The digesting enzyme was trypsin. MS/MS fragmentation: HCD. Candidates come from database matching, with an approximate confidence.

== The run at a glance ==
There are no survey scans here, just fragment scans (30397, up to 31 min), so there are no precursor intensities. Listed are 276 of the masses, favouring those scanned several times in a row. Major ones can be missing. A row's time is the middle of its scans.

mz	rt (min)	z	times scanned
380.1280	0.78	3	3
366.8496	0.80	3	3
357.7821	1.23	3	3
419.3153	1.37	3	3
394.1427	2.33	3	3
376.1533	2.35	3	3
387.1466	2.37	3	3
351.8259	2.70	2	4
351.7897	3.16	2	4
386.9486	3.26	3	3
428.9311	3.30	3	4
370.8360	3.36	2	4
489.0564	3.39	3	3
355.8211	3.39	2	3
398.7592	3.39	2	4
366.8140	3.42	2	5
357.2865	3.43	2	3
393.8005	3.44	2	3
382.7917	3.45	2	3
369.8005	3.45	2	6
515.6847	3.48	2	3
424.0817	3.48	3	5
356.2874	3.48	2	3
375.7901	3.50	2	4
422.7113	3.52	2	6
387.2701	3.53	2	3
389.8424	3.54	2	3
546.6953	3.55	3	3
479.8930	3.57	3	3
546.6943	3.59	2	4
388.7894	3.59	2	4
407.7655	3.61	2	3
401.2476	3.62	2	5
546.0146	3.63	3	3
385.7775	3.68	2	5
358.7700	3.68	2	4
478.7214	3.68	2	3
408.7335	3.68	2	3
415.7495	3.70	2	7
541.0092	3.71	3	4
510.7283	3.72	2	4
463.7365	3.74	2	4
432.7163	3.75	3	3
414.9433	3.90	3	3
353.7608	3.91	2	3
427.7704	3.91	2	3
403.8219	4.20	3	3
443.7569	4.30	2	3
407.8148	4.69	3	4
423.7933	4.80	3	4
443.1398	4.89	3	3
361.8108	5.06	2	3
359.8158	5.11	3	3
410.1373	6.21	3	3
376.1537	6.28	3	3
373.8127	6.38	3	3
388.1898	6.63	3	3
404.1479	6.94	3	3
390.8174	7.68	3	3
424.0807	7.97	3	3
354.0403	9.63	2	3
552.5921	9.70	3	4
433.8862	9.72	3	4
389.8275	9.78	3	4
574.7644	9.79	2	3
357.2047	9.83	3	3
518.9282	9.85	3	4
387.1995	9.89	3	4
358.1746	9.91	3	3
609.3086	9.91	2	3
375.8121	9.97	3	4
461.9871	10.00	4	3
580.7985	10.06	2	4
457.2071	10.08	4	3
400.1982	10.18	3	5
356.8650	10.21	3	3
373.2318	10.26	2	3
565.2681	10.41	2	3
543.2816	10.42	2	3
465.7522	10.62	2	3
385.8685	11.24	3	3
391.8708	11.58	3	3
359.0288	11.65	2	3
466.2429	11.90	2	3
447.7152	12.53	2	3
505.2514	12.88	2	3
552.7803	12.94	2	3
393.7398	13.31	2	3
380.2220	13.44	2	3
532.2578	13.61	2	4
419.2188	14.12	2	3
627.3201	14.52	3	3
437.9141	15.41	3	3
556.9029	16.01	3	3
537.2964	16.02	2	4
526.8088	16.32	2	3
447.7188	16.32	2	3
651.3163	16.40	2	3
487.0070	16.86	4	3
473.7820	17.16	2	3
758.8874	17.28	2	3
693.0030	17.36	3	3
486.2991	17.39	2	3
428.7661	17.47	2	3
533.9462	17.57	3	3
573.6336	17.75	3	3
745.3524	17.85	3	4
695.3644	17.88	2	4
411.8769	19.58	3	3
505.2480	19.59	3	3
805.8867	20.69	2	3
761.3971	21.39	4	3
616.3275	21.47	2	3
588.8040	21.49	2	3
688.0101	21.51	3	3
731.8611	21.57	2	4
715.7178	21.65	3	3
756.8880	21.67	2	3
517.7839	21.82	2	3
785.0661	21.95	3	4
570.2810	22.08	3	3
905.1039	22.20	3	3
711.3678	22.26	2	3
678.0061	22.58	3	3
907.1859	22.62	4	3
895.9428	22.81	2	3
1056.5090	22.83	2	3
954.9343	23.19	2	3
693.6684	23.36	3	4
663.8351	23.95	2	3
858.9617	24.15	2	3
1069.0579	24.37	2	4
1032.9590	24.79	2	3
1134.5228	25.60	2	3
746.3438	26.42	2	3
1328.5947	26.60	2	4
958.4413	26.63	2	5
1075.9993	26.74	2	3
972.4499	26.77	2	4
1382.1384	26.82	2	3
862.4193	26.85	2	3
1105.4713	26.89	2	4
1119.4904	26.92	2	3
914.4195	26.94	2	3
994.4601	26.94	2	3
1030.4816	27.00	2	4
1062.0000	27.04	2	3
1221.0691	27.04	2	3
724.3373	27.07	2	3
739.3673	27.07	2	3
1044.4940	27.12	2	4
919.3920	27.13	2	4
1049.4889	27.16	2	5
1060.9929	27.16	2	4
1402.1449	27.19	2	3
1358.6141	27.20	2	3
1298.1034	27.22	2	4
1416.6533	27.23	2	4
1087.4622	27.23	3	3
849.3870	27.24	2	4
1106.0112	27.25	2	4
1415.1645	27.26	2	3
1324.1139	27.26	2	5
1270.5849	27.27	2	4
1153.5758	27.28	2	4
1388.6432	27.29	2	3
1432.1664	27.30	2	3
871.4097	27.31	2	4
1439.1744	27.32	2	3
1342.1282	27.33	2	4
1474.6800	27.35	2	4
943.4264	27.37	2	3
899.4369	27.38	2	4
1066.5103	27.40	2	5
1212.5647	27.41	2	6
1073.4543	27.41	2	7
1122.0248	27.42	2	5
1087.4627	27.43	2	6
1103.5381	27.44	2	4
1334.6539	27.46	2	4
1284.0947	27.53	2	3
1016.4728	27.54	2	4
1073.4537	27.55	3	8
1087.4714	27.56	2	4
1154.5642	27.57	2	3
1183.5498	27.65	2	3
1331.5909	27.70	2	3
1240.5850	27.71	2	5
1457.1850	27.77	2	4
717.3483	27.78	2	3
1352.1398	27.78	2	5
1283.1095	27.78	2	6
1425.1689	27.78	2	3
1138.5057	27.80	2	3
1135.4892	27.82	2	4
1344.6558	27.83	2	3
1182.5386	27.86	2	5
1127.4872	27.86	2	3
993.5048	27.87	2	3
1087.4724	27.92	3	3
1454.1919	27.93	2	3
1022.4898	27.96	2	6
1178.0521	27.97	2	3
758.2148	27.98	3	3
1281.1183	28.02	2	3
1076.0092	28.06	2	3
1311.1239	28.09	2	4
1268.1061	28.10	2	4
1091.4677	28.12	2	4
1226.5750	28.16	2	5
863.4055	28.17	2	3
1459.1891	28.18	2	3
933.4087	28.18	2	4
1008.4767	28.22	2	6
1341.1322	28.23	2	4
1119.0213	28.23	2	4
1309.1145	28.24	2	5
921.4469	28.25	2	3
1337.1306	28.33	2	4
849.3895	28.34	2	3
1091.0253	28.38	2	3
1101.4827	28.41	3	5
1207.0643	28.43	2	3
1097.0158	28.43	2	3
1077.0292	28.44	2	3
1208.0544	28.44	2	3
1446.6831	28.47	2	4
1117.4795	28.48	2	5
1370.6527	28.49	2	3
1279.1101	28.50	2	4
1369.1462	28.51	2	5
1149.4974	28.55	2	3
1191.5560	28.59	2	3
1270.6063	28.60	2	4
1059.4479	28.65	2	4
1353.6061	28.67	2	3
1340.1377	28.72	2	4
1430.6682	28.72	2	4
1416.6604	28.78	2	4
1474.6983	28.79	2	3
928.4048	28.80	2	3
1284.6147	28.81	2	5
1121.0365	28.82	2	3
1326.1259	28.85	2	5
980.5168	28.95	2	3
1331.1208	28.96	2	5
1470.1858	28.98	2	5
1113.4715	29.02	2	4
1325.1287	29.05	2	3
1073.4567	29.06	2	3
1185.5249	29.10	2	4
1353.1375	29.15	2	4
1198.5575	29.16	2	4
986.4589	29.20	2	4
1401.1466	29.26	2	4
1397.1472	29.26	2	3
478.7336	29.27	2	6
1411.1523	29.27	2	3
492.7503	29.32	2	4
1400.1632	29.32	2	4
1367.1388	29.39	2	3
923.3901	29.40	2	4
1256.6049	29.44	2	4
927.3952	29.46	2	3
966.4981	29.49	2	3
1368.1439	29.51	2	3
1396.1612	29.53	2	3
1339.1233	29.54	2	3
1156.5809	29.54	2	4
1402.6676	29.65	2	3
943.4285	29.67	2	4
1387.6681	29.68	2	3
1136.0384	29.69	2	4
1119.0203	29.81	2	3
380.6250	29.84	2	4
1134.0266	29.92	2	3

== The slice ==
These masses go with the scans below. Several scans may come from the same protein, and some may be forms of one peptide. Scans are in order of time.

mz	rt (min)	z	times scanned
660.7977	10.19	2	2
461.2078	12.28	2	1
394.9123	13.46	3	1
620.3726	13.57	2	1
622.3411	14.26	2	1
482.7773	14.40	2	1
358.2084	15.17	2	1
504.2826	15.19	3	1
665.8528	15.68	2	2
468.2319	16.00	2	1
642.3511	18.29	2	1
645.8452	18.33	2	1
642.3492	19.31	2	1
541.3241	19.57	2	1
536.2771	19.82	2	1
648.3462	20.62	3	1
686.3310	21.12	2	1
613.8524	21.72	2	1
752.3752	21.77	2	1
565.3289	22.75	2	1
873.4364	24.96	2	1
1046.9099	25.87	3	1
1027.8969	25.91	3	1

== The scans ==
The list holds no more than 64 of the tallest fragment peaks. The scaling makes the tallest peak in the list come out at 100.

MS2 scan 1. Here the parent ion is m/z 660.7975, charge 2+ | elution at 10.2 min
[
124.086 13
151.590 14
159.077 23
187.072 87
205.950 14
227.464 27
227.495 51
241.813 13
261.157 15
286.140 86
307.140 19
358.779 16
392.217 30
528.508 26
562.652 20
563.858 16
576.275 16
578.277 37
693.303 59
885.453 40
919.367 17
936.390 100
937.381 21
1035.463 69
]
Peak annotations: y4 (392.217), y6 (578.277), y7 (693.303), y9 (936.390), y10 (1035.463), b2 (187.072), b3 (286.140), y9-NH3 (919.367), a2 (159.077)
Best candidate: DAVVNEN[+0.9840]GESGTK (99%)

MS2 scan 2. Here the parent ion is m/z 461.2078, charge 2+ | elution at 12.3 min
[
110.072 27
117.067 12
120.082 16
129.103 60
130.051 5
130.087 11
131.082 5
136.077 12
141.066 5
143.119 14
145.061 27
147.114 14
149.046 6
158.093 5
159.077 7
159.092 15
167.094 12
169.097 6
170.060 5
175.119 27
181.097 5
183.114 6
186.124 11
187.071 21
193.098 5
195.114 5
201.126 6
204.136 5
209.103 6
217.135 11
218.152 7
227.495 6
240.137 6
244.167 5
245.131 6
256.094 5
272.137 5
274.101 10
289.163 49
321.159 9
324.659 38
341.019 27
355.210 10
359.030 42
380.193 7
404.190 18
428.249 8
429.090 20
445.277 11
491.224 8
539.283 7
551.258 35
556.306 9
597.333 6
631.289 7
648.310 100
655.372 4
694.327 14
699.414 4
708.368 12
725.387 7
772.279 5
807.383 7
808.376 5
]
Peak annotations: y1 (175.119), y2 (289.163), y3 (404.190), y4 (551.258), y5 (648.310), y5^2 (324.659), b2 (145.061), b3 (274.101), y1-NH3 (158.093), y2-NH3 (272.137), y5-NH3 (631.289), b3-H2O (256.094), a2 (117.067), imm. F (120.082)
Best candidate: SGEPFDNR (99%)

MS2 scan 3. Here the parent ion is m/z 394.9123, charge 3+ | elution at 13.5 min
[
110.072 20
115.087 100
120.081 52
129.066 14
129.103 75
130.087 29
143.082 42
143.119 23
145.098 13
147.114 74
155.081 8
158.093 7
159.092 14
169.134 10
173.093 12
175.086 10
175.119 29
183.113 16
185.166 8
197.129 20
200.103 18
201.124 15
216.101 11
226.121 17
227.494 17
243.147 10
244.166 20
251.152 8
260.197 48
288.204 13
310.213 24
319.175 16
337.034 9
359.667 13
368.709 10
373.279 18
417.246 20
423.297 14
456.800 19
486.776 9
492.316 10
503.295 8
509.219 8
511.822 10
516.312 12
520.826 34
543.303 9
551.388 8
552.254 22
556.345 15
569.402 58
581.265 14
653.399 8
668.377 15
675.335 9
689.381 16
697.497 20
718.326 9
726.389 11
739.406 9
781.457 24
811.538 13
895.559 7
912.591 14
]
Peak annotations: y1 (147.114), y2 (260.197), y3 (373.279), y5 (569.402), y6 (697.497), y7 (811.538), y8 (912.591), y8^2 (456.800), y9^2 (492.316), y10^2 (520.826), y11^2 (556.345), b2 (143.082), b3 (200.103), y1-H2O (129.103), y1-NH3 (130.087), y8-NH3 (895.559), y10-H2O^2 (511.822), a2 (115.087), int(AG) (129.066), int(AT-CO) (145.098), int(AT-H2O) (155.081), int(PV-CO) (169.134), int(AT) (173.093), int(PV) (197.129), int(NK) (243.147), int(PVL) (310.213), int(PVLL) (423.297)
Best candidate: AAGATNKPVLLK (99%)

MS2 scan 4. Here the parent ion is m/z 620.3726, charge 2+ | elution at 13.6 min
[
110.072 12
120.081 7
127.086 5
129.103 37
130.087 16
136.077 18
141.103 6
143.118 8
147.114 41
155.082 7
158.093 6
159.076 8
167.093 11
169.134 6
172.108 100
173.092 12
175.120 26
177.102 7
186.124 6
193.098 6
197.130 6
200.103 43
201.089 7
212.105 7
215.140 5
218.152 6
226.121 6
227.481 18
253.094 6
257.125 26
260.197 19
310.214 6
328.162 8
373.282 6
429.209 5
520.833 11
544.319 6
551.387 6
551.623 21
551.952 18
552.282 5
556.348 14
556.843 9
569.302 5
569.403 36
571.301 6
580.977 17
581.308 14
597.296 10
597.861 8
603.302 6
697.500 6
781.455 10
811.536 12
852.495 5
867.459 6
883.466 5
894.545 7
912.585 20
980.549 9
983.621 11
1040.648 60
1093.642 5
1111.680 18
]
Against scan 3, this peptide measures about 57.02 Da heavier. The peaks in common include scan 3's y2, y3, y5, y6, y7, y8, y10^2 and y11^2. Moved by the same mass: that scan's b2 to 200.103, b3 to 257.125.
Peak annotations: y1 (147.114), y2 (260.197), y3 (373.282), y5 (569.403), y6 (697.500), y7 (811.536), y8 (912.585), y9 (983.621), y10 (1040.648), y10^2 (520.833), y11 (1111.680), y11^2 (556.348), b2 (200.103), b3 (257.125), b4 (328.162), b5 (429.209), b9 (867.459), b10 (980.549), b11 (1093.642), y1-H2O (129.103), y1-NH3 (130.087), a2 (172.108), int(AT-H2O) (155.082), int(PV-CO) (169.134), int(AT) (173.092), int(PV) (197.130), int(PVL) (310.214)
Best candidate: [+57.0215]-AAGATNKPVLLK (85%)

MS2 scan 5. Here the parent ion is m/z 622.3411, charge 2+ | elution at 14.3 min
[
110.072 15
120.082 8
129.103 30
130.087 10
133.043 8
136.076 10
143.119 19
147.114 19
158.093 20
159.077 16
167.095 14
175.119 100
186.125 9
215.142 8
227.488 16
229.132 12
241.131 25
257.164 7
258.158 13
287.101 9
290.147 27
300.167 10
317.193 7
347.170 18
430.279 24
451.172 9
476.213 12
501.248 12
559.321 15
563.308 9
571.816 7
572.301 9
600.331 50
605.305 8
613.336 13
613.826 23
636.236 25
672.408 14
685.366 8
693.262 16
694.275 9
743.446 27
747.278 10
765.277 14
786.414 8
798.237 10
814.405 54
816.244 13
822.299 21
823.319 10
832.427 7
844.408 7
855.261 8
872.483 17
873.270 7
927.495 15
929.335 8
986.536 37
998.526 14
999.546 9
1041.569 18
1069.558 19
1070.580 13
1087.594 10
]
Peak annotations: y1 (175.119), y3 (317.193), y4 (430.279), y5 (559.321), y6 (672.408), y7 (743.446), y8 (872.483), y9 (986.536), y10^2 (571.816), b2 (258.158), b4 (501.248), b6 (685.366), b7 (814.405), b8 (927.495), b9 (998.526), b10 (1069.558), y1-NH3 (158.093), y2-NH3 (229.132), y3-NH3 (300.167), y10-NH3^2 (563.308), b2-NH3 (241.131), a7 (786.414), a10 (1041.569), precursor-H2O^2 (613.336), precursor-NH3^2 (613.826)
Best candidate: TRNEALEIAAR (99%)

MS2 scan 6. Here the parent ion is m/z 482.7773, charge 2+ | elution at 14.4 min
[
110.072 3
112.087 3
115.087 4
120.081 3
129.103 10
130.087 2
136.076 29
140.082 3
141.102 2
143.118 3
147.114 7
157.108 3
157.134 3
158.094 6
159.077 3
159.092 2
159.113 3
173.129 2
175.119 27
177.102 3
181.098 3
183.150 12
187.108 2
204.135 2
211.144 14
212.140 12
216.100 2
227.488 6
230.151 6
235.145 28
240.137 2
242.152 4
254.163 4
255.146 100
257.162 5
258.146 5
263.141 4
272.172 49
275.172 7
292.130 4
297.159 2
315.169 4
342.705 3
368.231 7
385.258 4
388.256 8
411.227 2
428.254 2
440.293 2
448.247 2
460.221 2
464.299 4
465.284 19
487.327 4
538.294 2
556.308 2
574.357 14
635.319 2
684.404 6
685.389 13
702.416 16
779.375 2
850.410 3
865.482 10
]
Peak annotations: y1 (147.114), y2 (275.172), y3 (388.256), y4 (487.327), y5 (574.357), y6 (702.416), y7 (865.482), b2 (263.141), y1-H2O (129.103), y1-NH3 (130.087), y2-H2O (257.162), y2-NH3 (258.146), y6-H2O (684.404), y6-NH3 (685.389), y6-H2O^2 (342.705), b4-H2O (460.221), a2 (235.145), int(QSV-H2O) (297.159), int(QSV) (315.169), int(QSVL) (428.254), imm. Y (136.076)
Best candidate: VYQSVLQK (99%)

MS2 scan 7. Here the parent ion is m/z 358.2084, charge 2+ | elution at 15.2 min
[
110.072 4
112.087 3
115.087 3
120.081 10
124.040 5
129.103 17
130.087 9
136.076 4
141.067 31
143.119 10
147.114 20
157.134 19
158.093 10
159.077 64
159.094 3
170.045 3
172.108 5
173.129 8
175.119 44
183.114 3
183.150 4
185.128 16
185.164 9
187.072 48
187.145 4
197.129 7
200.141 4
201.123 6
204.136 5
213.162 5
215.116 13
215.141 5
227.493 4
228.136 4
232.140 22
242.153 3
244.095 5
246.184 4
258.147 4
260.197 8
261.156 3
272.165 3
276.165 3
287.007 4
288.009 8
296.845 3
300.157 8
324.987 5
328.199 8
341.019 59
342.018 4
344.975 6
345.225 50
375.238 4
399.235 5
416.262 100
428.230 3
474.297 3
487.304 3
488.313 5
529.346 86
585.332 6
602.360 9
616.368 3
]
Peak annotations: y1 (175.119), y2 (232.140), y3 (345.225), y4 (416.262), y5 (529.346), b2 (187.072), b3 (300.157), y1-NH3 (158.093), y2-NH3 (215.116), y3-NH3 (328.199), y4-NH3 (399.235), a2 (159.077), int(LA-CO) (157.134), int(LA) (185.128), imm. R-NH3 (112.087)
Best candidate: GELALGR (90%)

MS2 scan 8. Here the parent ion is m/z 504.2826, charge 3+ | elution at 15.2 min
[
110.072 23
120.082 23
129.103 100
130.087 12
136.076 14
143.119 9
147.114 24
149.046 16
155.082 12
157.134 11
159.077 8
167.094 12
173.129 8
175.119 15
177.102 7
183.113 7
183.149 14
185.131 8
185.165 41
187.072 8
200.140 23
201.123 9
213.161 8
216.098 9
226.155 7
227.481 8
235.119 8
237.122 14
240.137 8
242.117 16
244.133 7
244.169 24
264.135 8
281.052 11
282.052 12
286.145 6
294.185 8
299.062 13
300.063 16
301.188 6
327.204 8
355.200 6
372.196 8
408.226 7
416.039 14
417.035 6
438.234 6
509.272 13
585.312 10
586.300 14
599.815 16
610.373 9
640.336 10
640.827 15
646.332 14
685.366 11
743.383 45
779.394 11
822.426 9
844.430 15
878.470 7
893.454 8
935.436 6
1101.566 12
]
Peak annotations: y1 (147.114), y2 (294.185), y3 (408.226), y4 (509.272), y5 (646.332), y6 (743.383), y6^2 (372.196), y7 (844.430), y10 (1101.566), y11^2 (599.815), b2 (185.131), y1-H2O (129.103), y1-NH3 (130.087), a2 (157.134), int(PGSI) (355.200), imm. H (110.072), imm. F (120.082)
Best candidate: LAKPGSITPHTNFK (99%)

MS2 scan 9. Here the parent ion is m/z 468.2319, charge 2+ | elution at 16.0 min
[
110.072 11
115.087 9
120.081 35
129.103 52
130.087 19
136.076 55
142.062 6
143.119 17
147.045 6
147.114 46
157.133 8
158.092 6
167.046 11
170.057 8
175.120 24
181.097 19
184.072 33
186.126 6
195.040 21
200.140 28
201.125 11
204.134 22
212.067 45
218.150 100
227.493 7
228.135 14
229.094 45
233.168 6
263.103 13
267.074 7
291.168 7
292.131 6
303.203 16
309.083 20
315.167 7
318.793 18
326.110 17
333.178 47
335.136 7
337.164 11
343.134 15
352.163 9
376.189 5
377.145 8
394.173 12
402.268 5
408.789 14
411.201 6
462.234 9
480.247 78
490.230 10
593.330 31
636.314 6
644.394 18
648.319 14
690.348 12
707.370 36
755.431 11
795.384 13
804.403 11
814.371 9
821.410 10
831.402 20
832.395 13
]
Peak annotations: y1 (147.114), y2 (218.150), y3 (333.178), y4 (480.247), y5 (593.330), y6 (707.370), y7 (821.410), b2 (229.094), b3 (343.134), y1-H2O (129.103), y1-NH3 (130.087), y2-H2O (200.140), y2-NH3 (201.125), y3-H2O (315.167), y4-H2O (462.234), y6-NH3 (690.348), b2-NH3 (212.067), b3-NH3 (326.110), int(NI) (228.135), int(FD) (263.103), int(IFD) (376.189), int(NIFD) (490.230), imm. F (120.081)
Best candidate: NNNIFDAK (99%)

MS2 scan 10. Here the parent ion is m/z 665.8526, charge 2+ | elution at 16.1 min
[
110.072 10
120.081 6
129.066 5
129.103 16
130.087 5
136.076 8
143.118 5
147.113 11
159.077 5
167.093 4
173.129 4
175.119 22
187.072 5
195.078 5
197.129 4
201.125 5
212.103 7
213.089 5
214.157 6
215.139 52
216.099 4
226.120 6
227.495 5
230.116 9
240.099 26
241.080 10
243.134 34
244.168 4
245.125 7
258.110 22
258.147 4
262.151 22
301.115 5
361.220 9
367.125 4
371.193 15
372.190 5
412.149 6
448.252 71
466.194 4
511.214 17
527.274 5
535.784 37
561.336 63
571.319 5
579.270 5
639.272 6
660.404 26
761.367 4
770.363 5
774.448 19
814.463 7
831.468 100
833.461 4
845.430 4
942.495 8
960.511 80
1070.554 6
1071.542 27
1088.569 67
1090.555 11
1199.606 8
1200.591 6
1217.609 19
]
Peak annotations: y1 (175.119), y2 (262.151), y3 (361.220), y4 (448.252), y5 (561.336), y6 (660.404), y7 (774.448), y8 (831.468), y9 (960.511), y10 (1088.569), y11 (1217.609), b2 (243.134), b3 (371.193), b7 (770.363), y2-NH3 (245.125), y9-H2O (942.495), y10-H2O (1070.554), y10-NH3 (1071.542), y10-H2O^2 (535.784), y11-H2O (1199.606), y11-NH3 (1200.591), a2 (215.139), int(EG-CO) (159.077), int(IS-CO) (173.129), int(EG) (187.072), int(IS) (201.125), int(EQ-H2O) (240.099), int(EQ) (258.110), int(EGN) (301.115)
Best candidate: IEQEGNVISVSR (99%)

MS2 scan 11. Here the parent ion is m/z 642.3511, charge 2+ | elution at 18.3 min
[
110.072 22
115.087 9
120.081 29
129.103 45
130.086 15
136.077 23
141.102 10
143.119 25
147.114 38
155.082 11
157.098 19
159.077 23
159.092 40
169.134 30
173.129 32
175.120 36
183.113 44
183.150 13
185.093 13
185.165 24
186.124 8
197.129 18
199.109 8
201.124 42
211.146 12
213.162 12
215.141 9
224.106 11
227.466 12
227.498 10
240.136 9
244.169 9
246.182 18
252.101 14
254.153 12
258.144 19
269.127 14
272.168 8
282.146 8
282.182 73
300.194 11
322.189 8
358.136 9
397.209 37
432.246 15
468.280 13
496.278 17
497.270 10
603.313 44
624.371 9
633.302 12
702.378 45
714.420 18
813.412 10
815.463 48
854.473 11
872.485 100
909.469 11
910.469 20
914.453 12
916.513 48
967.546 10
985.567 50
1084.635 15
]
Peak annotations: y1 (147.114), y2 (246.182), y3 (432.246), y5 (603.313), y6 (702.378), y7 (815.463), y8 (916.513), b3 (269.127), y1-H2O (129.103), y1-NH3 (130.086), b3-NH3 (252.101), int(GPV) (254.153), int(GNE[+57.0215]) (358.136)
Best candidate: NGPVTLVGNE[+57.0215]VK (75%)

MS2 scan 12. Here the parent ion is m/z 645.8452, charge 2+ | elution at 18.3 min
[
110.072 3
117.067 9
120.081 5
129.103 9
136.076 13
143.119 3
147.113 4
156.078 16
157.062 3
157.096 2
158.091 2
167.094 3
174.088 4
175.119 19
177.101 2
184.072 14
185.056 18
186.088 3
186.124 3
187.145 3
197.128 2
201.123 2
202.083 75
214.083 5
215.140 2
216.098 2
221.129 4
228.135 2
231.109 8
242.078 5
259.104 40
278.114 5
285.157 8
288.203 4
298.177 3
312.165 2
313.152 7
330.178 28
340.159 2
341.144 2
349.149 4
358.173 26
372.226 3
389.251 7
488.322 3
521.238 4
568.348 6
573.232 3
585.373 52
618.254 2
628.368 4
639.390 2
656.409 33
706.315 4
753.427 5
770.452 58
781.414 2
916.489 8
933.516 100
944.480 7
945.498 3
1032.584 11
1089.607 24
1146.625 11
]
Peak annotations: y1 (175.119), y2 (288.203), y3 (389.251), y4 (488.322), y5 (585.373), y6 (656.409), y7 (770.452), y8 (933.516), y9 (1032.584), y10 (1089.607), y11 (1146.625), b2 (202.083), b3 (259.104), b4 (358.173), b5 (521.238), b7 (706.315), y1-NH3 (158.091), y3-NH3 (372.226), y5-NH3 (568.348), y7-NH3 (753.427), y8-NH3 (916.489), b2-H2O (184.072), b4-H2O (340.159), b6-NH3 (618.254), a1 (117.067), a2 (174.088), a3 (231.109), a4 (330.178), int(GV-CO) (129.103), int(GV) (157.096), int(NA) (186.088), int(TI-CO) (187.145), int(PV) (197.128), int(VT) (201.123), int(TI) (215.140), int(YN) (278.114), int(PVT) (298.177), int(YNA) (349.149), imm. Y (136.076)
Best candidate: [+57.0215]-SGGVYNAPVTIR (85%)

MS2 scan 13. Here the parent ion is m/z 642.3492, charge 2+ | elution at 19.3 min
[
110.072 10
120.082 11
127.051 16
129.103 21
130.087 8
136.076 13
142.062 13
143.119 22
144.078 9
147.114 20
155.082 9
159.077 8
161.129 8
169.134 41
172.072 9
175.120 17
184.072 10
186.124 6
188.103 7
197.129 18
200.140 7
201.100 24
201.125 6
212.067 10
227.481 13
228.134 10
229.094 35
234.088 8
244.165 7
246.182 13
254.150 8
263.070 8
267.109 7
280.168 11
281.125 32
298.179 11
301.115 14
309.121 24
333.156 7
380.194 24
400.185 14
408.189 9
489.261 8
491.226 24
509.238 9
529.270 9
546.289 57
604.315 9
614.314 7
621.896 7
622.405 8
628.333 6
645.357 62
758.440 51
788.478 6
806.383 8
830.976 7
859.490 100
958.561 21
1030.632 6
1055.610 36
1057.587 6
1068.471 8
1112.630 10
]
Peak annotations: y1 (147.114), y2 (246.182), y5 (546.289), y6 (645.357), y7 (758.440), y8 (859.490), y9 (958.561), y10 (1055.610), y11 (1112.630), b1 (172.072), b2 (229.094), y1-H2O (129.103), y1-NH3 (130.087), y6-NH3 (628.333), b2-NH3 (212.067), b3-NH3 (309.121), b4-NH3 (408.189), b5-NH3 (509.238), a1 (144.078), a2 (201.100), int(GP) (155.082), int(PV-CO) (169.134), int(PV) (197.129), int(VT) (201.125), int(GPV) (254.150), int(PVT-H2O) (280.168), int(PVT) (298.179), int(GNE) (301.115), int(VGNE) (400.185)
Best candidate: [+57.0215]-NGPVTLVGNEVK (70%)

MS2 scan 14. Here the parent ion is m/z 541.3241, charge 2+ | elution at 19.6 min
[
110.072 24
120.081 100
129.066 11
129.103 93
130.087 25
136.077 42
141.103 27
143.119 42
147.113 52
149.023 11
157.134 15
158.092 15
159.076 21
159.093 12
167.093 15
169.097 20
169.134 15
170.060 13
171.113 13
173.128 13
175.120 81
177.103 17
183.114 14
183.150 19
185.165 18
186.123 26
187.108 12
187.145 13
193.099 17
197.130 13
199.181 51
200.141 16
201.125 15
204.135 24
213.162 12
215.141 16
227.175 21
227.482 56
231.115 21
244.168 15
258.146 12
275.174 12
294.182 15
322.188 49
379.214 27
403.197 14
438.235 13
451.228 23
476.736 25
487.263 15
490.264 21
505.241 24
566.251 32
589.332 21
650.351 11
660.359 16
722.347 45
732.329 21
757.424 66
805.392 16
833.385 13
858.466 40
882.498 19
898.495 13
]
Peak annotations: y1 (147.113), y2 (204.135), y3 (275.174), y4 (438.235), y8 (882.498), b2 (200.141), y1-H2O (129.103), y1-NH3 (130.087), y2-H2O (186.123), y2-NH3 (187.108), y3-NH3 (258.146), b2-NH3 (183.114), imm. F (120.081), imm. Y (136.077)
Best candidate: KAFALLYAGK (99%)

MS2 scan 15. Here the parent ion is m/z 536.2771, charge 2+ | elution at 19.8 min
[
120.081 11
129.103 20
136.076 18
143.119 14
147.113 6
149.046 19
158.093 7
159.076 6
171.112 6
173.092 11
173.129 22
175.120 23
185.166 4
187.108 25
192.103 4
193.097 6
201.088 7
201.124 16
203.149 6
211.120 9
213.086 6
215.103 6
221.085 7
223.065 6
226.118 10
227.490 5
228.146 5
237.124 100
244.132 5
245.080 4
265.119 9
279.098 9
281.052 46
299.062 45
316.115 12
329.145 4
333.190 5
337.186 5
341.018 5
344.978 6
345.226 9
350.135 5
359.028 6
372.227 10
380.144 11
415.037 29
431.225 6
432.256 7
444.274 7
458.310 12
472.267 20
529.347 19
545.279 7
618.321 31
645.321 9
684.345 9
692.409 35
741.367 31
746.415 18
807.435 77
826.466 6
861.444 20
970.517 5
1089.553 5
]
Peak annotations: y1 (175.120), y3 (345.226), y4 (458.310), y5 (529.347), y6 (692.409), y7 (807.435), b2 (265.119), b3 (380.144), y1-NH3 (158.093), a2 (237.124), int(DYA) (350.135), imm. Y (136.076)
Best candidate: TYDYAIGIR (99%)

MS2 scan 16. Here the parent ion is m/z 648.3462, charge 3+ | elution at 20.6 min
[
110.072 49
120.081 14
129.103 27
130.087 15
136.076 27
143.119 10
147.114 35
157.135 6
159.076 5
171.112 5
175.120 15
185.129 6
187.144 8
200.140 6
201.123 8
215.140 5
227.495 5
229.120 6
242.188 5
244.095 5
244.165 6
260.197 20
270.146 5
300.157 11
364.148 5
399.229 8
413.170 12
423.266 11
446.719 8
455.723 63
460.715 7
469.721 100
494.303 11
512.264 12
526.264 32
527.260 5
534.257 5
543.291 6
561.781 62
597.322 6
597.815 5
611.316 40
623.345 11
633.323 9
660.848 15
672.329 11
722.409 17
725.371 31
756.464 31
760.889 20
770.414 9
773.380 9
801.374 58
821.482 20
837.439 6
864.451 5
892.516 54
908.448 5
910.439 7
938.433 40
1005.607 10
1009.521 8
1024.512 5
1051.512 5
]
Peak annotations: y1 (147.114), y2 (260.197), y3 (423.266), y4 (494.303), y5 (623.345), y6 (722.409), y7 (821.482), y8 (892.516), y9 (1005.607), b2 (215.140), b5 (543.291), b6 (672.329), b7 (801.374), b8 (938.433), b8^2 (469.721), b9 (1051.512), b9^2 (526.264), b10^2 (561.781), b11^2 (611.316), b12^2 (660.848), b13^2 (725.371), b14^2 (760.889), y1-H2O (129.103), y1-NH3 (130.087), y2-H2O (242.188), b8-H2O^2 (460.715), a2 (187.144), a3 (244.165), a7 (773.380), a8 (910.439), int(AV-CO) (143.119), int(IA-CO) (157.135), int(TG) (159.076), int(AV) (171.112), int(IA) (185.129), int(VE-CO) (201.123), int(VE) (229.120), int(VEA) (300.157), imm. H (110.072), imm. Y (136.076)
Best candidate: LTGRDEEHIAVVEAYLK (99%)

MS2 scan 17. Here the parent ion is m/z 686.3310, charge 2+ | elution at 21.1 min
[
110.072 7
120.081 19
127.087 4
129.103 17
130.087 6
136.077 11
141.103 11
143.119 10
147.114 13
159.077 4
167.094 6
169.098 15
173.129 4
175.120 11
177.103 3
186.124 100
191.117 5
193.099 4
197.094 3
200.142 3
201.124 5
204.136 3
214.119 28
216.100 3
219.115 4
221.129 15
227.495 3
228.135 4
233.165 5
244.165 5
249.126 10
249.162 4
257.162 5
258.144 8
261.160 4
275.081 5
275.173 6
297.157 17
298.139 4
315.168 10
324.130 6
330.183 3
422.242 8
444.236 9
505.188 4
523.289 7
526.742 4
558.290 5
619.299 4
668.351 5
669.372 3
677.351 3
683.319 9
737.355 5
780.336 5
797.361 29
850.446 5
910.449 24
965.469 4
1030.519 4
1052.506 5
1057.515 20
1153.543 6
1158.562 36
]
Peak annotations: y1 (175.120), y5 (737.355), y6 (850.446), y7 (965.469), y8 (1052.506), y9 (1153.543), b2 (219.115), a2 (191.117), imm. F (120.081), imm. Y (136.077)
Best candidate: FATSDLND[+57.0215]LYR (35%)

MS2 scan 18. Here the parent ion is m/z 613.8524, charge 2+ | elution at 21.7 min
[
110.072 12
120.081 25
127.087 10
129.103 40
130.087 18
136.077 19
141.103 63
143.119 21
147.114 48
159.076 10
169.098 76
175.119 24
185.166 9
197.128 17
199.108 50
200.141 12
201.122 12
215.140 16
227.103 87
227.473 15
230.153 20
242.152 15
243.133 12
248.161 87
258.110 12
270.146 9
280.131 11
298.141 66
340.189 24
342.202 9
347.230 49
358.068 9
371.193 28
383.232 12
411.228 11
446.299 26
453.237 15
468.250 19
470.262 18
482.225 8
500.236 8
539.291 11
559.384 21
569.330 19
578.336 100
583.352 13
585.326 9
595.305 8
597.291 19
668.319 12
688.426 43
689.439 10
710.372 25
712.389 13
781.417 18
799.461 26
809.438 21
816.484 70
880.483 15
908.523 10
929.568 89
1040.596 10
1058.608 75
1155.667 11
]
Peak annotations: y1 (147.114), y2 (248.161), y3 (347.230), y4 (446.299), y5 (559.384), y6 (688.426), y7 (816.484), y8 (929.568), y9 (1058.608), y10 (1155.667), y10^2 (578.336), b2 (169.098), b3 (298.141), b4 (411.228), b5 (539.291), b6 (668.319), b7 (781.417), b8 (880.483), y1-H2O (129.103), y1-NH3 (130.087), y2-H2O (230.153), y7-NH3 (799.461), y9-H2O (1040.596), y10-H2O^2 (569.330), b3-H2O (280.131), a2 (141.103), a3 (270.146), a4 (383.232), int(PE-CO) (199.108), int(VT) (201.122), int(EL-CO) (215.140), int(PE) (227.103), int(LQ) (242.152), int(EL) (243.133), int(QE) (258.110), int(PEL) (340.189), int(ELV) (342.202), int(ELQ) (371.193), int(PELQ) (468.250), int(QELV) (470.262), int(ELQE) (500.236), int(PELQE) (597.291), int(PELQEL) (710.372)
Best candidate: APELQELVVTK (99%)

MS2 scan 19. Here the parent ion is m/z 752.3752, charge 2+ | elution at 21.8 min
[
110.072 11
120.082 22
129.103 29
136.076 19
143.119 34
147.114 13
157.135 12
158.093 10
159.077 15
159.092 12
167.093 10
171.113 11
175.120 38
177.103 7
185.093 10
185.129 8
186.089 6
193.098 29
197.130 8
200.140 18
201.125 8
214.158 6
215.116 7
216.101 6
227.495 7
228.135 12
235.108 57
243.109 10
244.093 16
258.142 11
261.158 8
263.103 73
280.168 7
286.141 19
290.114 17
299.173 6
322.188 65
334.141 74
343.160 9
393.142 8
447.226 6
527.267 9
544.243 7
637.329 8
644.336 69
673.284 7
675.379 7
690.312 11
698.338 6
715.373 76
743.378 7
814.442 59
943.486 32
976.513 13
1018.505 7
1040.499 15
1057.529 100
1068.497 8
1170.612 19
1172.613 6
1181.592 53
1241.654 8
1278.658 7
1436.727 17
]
Peak annotations: y1 (175.120), y6 (644.336), y7 (715.373), y8 (814.442), y9 (943.486), y10 (1057.529), y11 (1170.612), y12 (1241.654), b2 (263.103), b3 (334.141), b4 (447.226), b6 (690.312), y1-NH3 (158.093), b5-NH3 (544.243), b6-NH3 (673.284), b10-H2O (1040.499), a2 (235.108), precursor-H2O^2 (743.378), int(VA-CO) (143.119), int(AI-CO) (157.135), int(VA) (171.113), int(AI) (185.129), int(IN-CO) (200.140), int(IN) (228.135), int(NE) (244.093), int(AIN) (299.173), int(NEV) (343.160), imm. F (120.082)
Best candidate: DFAINEVAPTAAER (99%)

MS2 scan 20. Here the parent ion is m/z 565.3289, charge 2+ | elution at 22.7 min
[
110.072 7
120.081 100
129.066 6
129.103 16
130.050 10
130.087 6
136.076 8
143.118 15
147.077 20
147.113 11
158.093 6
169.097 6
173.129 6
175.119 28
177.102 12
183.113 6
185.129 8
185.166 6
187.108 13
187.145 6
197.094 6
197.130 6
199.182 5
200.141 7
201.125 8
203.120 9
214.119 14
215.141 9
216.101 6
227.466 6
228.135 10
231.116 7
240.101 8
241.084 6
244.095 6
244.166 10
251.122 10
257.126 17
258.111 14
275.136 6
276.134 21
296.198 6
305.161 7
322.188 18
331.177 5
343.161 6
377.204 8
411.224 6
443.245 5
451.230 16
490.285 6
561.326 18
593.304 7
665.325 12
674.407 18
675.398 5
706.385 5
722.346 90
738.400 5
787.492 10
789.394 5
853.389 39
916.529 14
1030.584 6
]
Peak annotations: y1 (147.113), y3 (377.204), y4 (490.285), y5 (561.326), y6 (674.407), y7 (787.492), y8 (916.529), y9 (1030.584), b2 (214.119), b3 (343.161), y1-H2O (129.103), y1-NH3 (130.087), b2-NH3 (197.094)
Best candidate: VNELLALTEK (99%)

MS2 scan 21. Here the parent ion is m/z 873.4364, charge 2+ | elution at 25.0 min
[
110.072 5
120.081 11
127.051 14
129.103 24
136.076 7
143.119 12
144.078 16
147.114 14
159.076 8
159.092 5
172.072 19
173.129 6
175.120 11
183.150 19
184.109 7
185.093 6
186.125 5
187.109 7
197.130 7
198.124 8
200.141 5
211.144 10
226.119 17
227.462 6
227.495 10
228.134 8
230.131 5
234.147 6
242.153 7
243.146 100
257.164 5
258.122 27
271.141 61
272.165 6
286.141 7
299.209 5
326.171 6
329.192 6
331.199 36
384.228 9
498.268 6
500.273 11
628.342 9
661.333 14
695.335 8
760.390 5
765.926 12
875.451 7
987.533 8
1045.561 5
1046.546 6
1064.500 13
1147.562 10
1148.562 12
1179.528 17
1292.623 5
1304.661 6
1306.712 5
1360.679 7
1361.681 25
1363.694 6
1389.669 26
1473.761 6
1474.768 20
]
Peak annotations: y1 (175.120), y3 (329.192), y6 (628.342), y10 (1064.500), y11 (1179.528), y12 (1292.623), y13 (1389.669), y13^2 (695.335), b2 (258.122), a2 (230.131), imm. Y (136.076), imm. W (159.092)
Best candidate: AWVPIDGTYDLGEGPR (90%)

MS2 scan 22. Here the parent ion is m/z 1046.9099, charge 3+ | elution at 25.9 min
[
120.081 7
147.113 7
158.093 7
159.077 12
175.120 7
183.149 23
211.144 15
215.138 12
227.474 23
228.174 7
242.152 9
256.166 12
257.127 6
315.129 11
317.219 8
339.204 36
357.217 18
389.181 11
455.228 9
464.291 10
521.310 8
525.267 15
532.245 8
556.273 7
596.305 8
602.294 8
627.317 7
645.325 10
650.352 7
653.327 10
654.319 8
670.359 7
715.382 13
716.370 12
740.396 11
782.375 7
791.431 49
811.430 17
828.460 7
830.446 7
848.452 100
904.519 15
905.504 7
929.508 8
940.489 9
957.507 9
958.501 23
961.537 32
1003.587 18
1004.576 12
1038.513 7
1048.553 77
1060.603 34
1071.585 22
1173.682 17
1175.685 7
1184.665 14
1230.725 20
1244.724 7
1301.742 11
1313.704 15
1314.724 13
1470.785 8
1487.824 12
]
Peak annotations: no assignments
Best candidate: not identified

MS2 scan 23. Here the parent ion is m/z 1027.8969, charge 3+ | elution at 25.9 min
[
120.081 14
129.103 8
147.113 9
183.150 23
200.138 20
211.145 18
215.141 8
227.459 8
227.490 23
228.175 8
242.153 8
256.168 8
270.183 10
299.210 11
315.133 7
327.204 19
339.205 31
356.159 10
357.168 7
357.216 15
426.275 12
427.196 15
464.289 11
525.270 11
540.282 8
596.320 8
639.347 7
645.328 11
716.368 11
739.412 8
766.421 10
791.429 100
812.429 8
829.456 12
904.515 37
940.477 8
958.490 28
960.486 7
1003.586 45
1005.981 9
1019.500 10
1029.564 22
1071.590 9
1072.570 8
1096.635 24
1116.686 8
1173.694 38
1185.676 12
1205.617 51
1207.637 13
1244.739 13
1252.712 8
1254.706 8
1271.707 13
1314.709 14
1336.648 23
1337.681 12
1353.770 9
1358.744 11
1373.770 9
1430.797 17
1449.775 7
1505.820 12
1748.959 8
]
Peak annotations: y1 (147.113), y4 (464.289), y7 (791.429), y8 (904.515), y9 (1003.586), y10 (1116.686), y11 (1173.694), y12 (1244.739), y13 (1373.770), y14 (1430.797), y25^2 (1314.709), y29^2 (1505.820), b3 (256.168), b4 (357.216), b10 (958.490), b11 (1071.590), y1-H2O (129.103), b4-H2O (339.205), b10-H2O (940.477), a3 (228.175), int(PI-CO) (183.150), int(PI) (211.145), int(IT) (215.141), int(IQ) (242.153), int(GIV) (270.183), int(QGE) (315.133), int(PIQGE) (525.270), int(PTEGFL) (645.328), imm. F (120.081)
Best candidate: AAITPNTAAFLIEPIQGEAGIVIPTEGFLK (98%)

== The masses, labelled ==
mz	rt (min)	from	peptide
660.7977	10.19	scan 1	DAVVNEN[+0.9840]GESGTK
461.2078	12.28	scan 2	SGEPFDNR
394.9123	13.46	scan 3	AAGATNKPVLLK
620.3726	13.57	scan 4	[+57.0215]-AAGATNKPVLLK
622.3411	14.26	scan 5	TRNEALEIAAR
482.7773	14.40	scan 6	VYQSVLQK
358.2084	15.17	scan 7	GELALGR
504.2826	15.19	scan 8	LAKPGSITPHTNFK
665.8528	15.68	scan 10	IEQEGNVISVSR
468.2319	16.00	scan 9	NNNIFDAK
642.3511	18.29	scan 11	NGPVTLVGNE[+57.0215]VK (uncertain)
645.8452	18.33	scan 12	[+57.0215]-SGGVYNAPVTIR
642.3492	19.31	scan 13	[+57.0215]-NGPVTLVGNEVK (uncertain)
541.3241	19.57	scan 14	KAFALLYAGK
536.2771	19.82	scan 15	TYDYAIGIR
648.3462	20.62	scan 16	LTGRDEEHIAVVEAYLK
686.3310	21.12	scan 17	FATSDLND[+57.0215]LYR (only a guess)
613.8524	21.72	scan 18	APELQELVVTK
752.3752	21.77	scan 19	DFAINEVAPTAAER
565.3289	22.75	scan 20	VNELLALTEK
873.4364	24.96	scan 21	AWVPIDGTYDLGEGPR
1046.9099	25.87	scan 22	not assigned
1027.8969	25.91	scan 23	AAITPNTAAFLIEPIQGEAGIVIPTEGFLK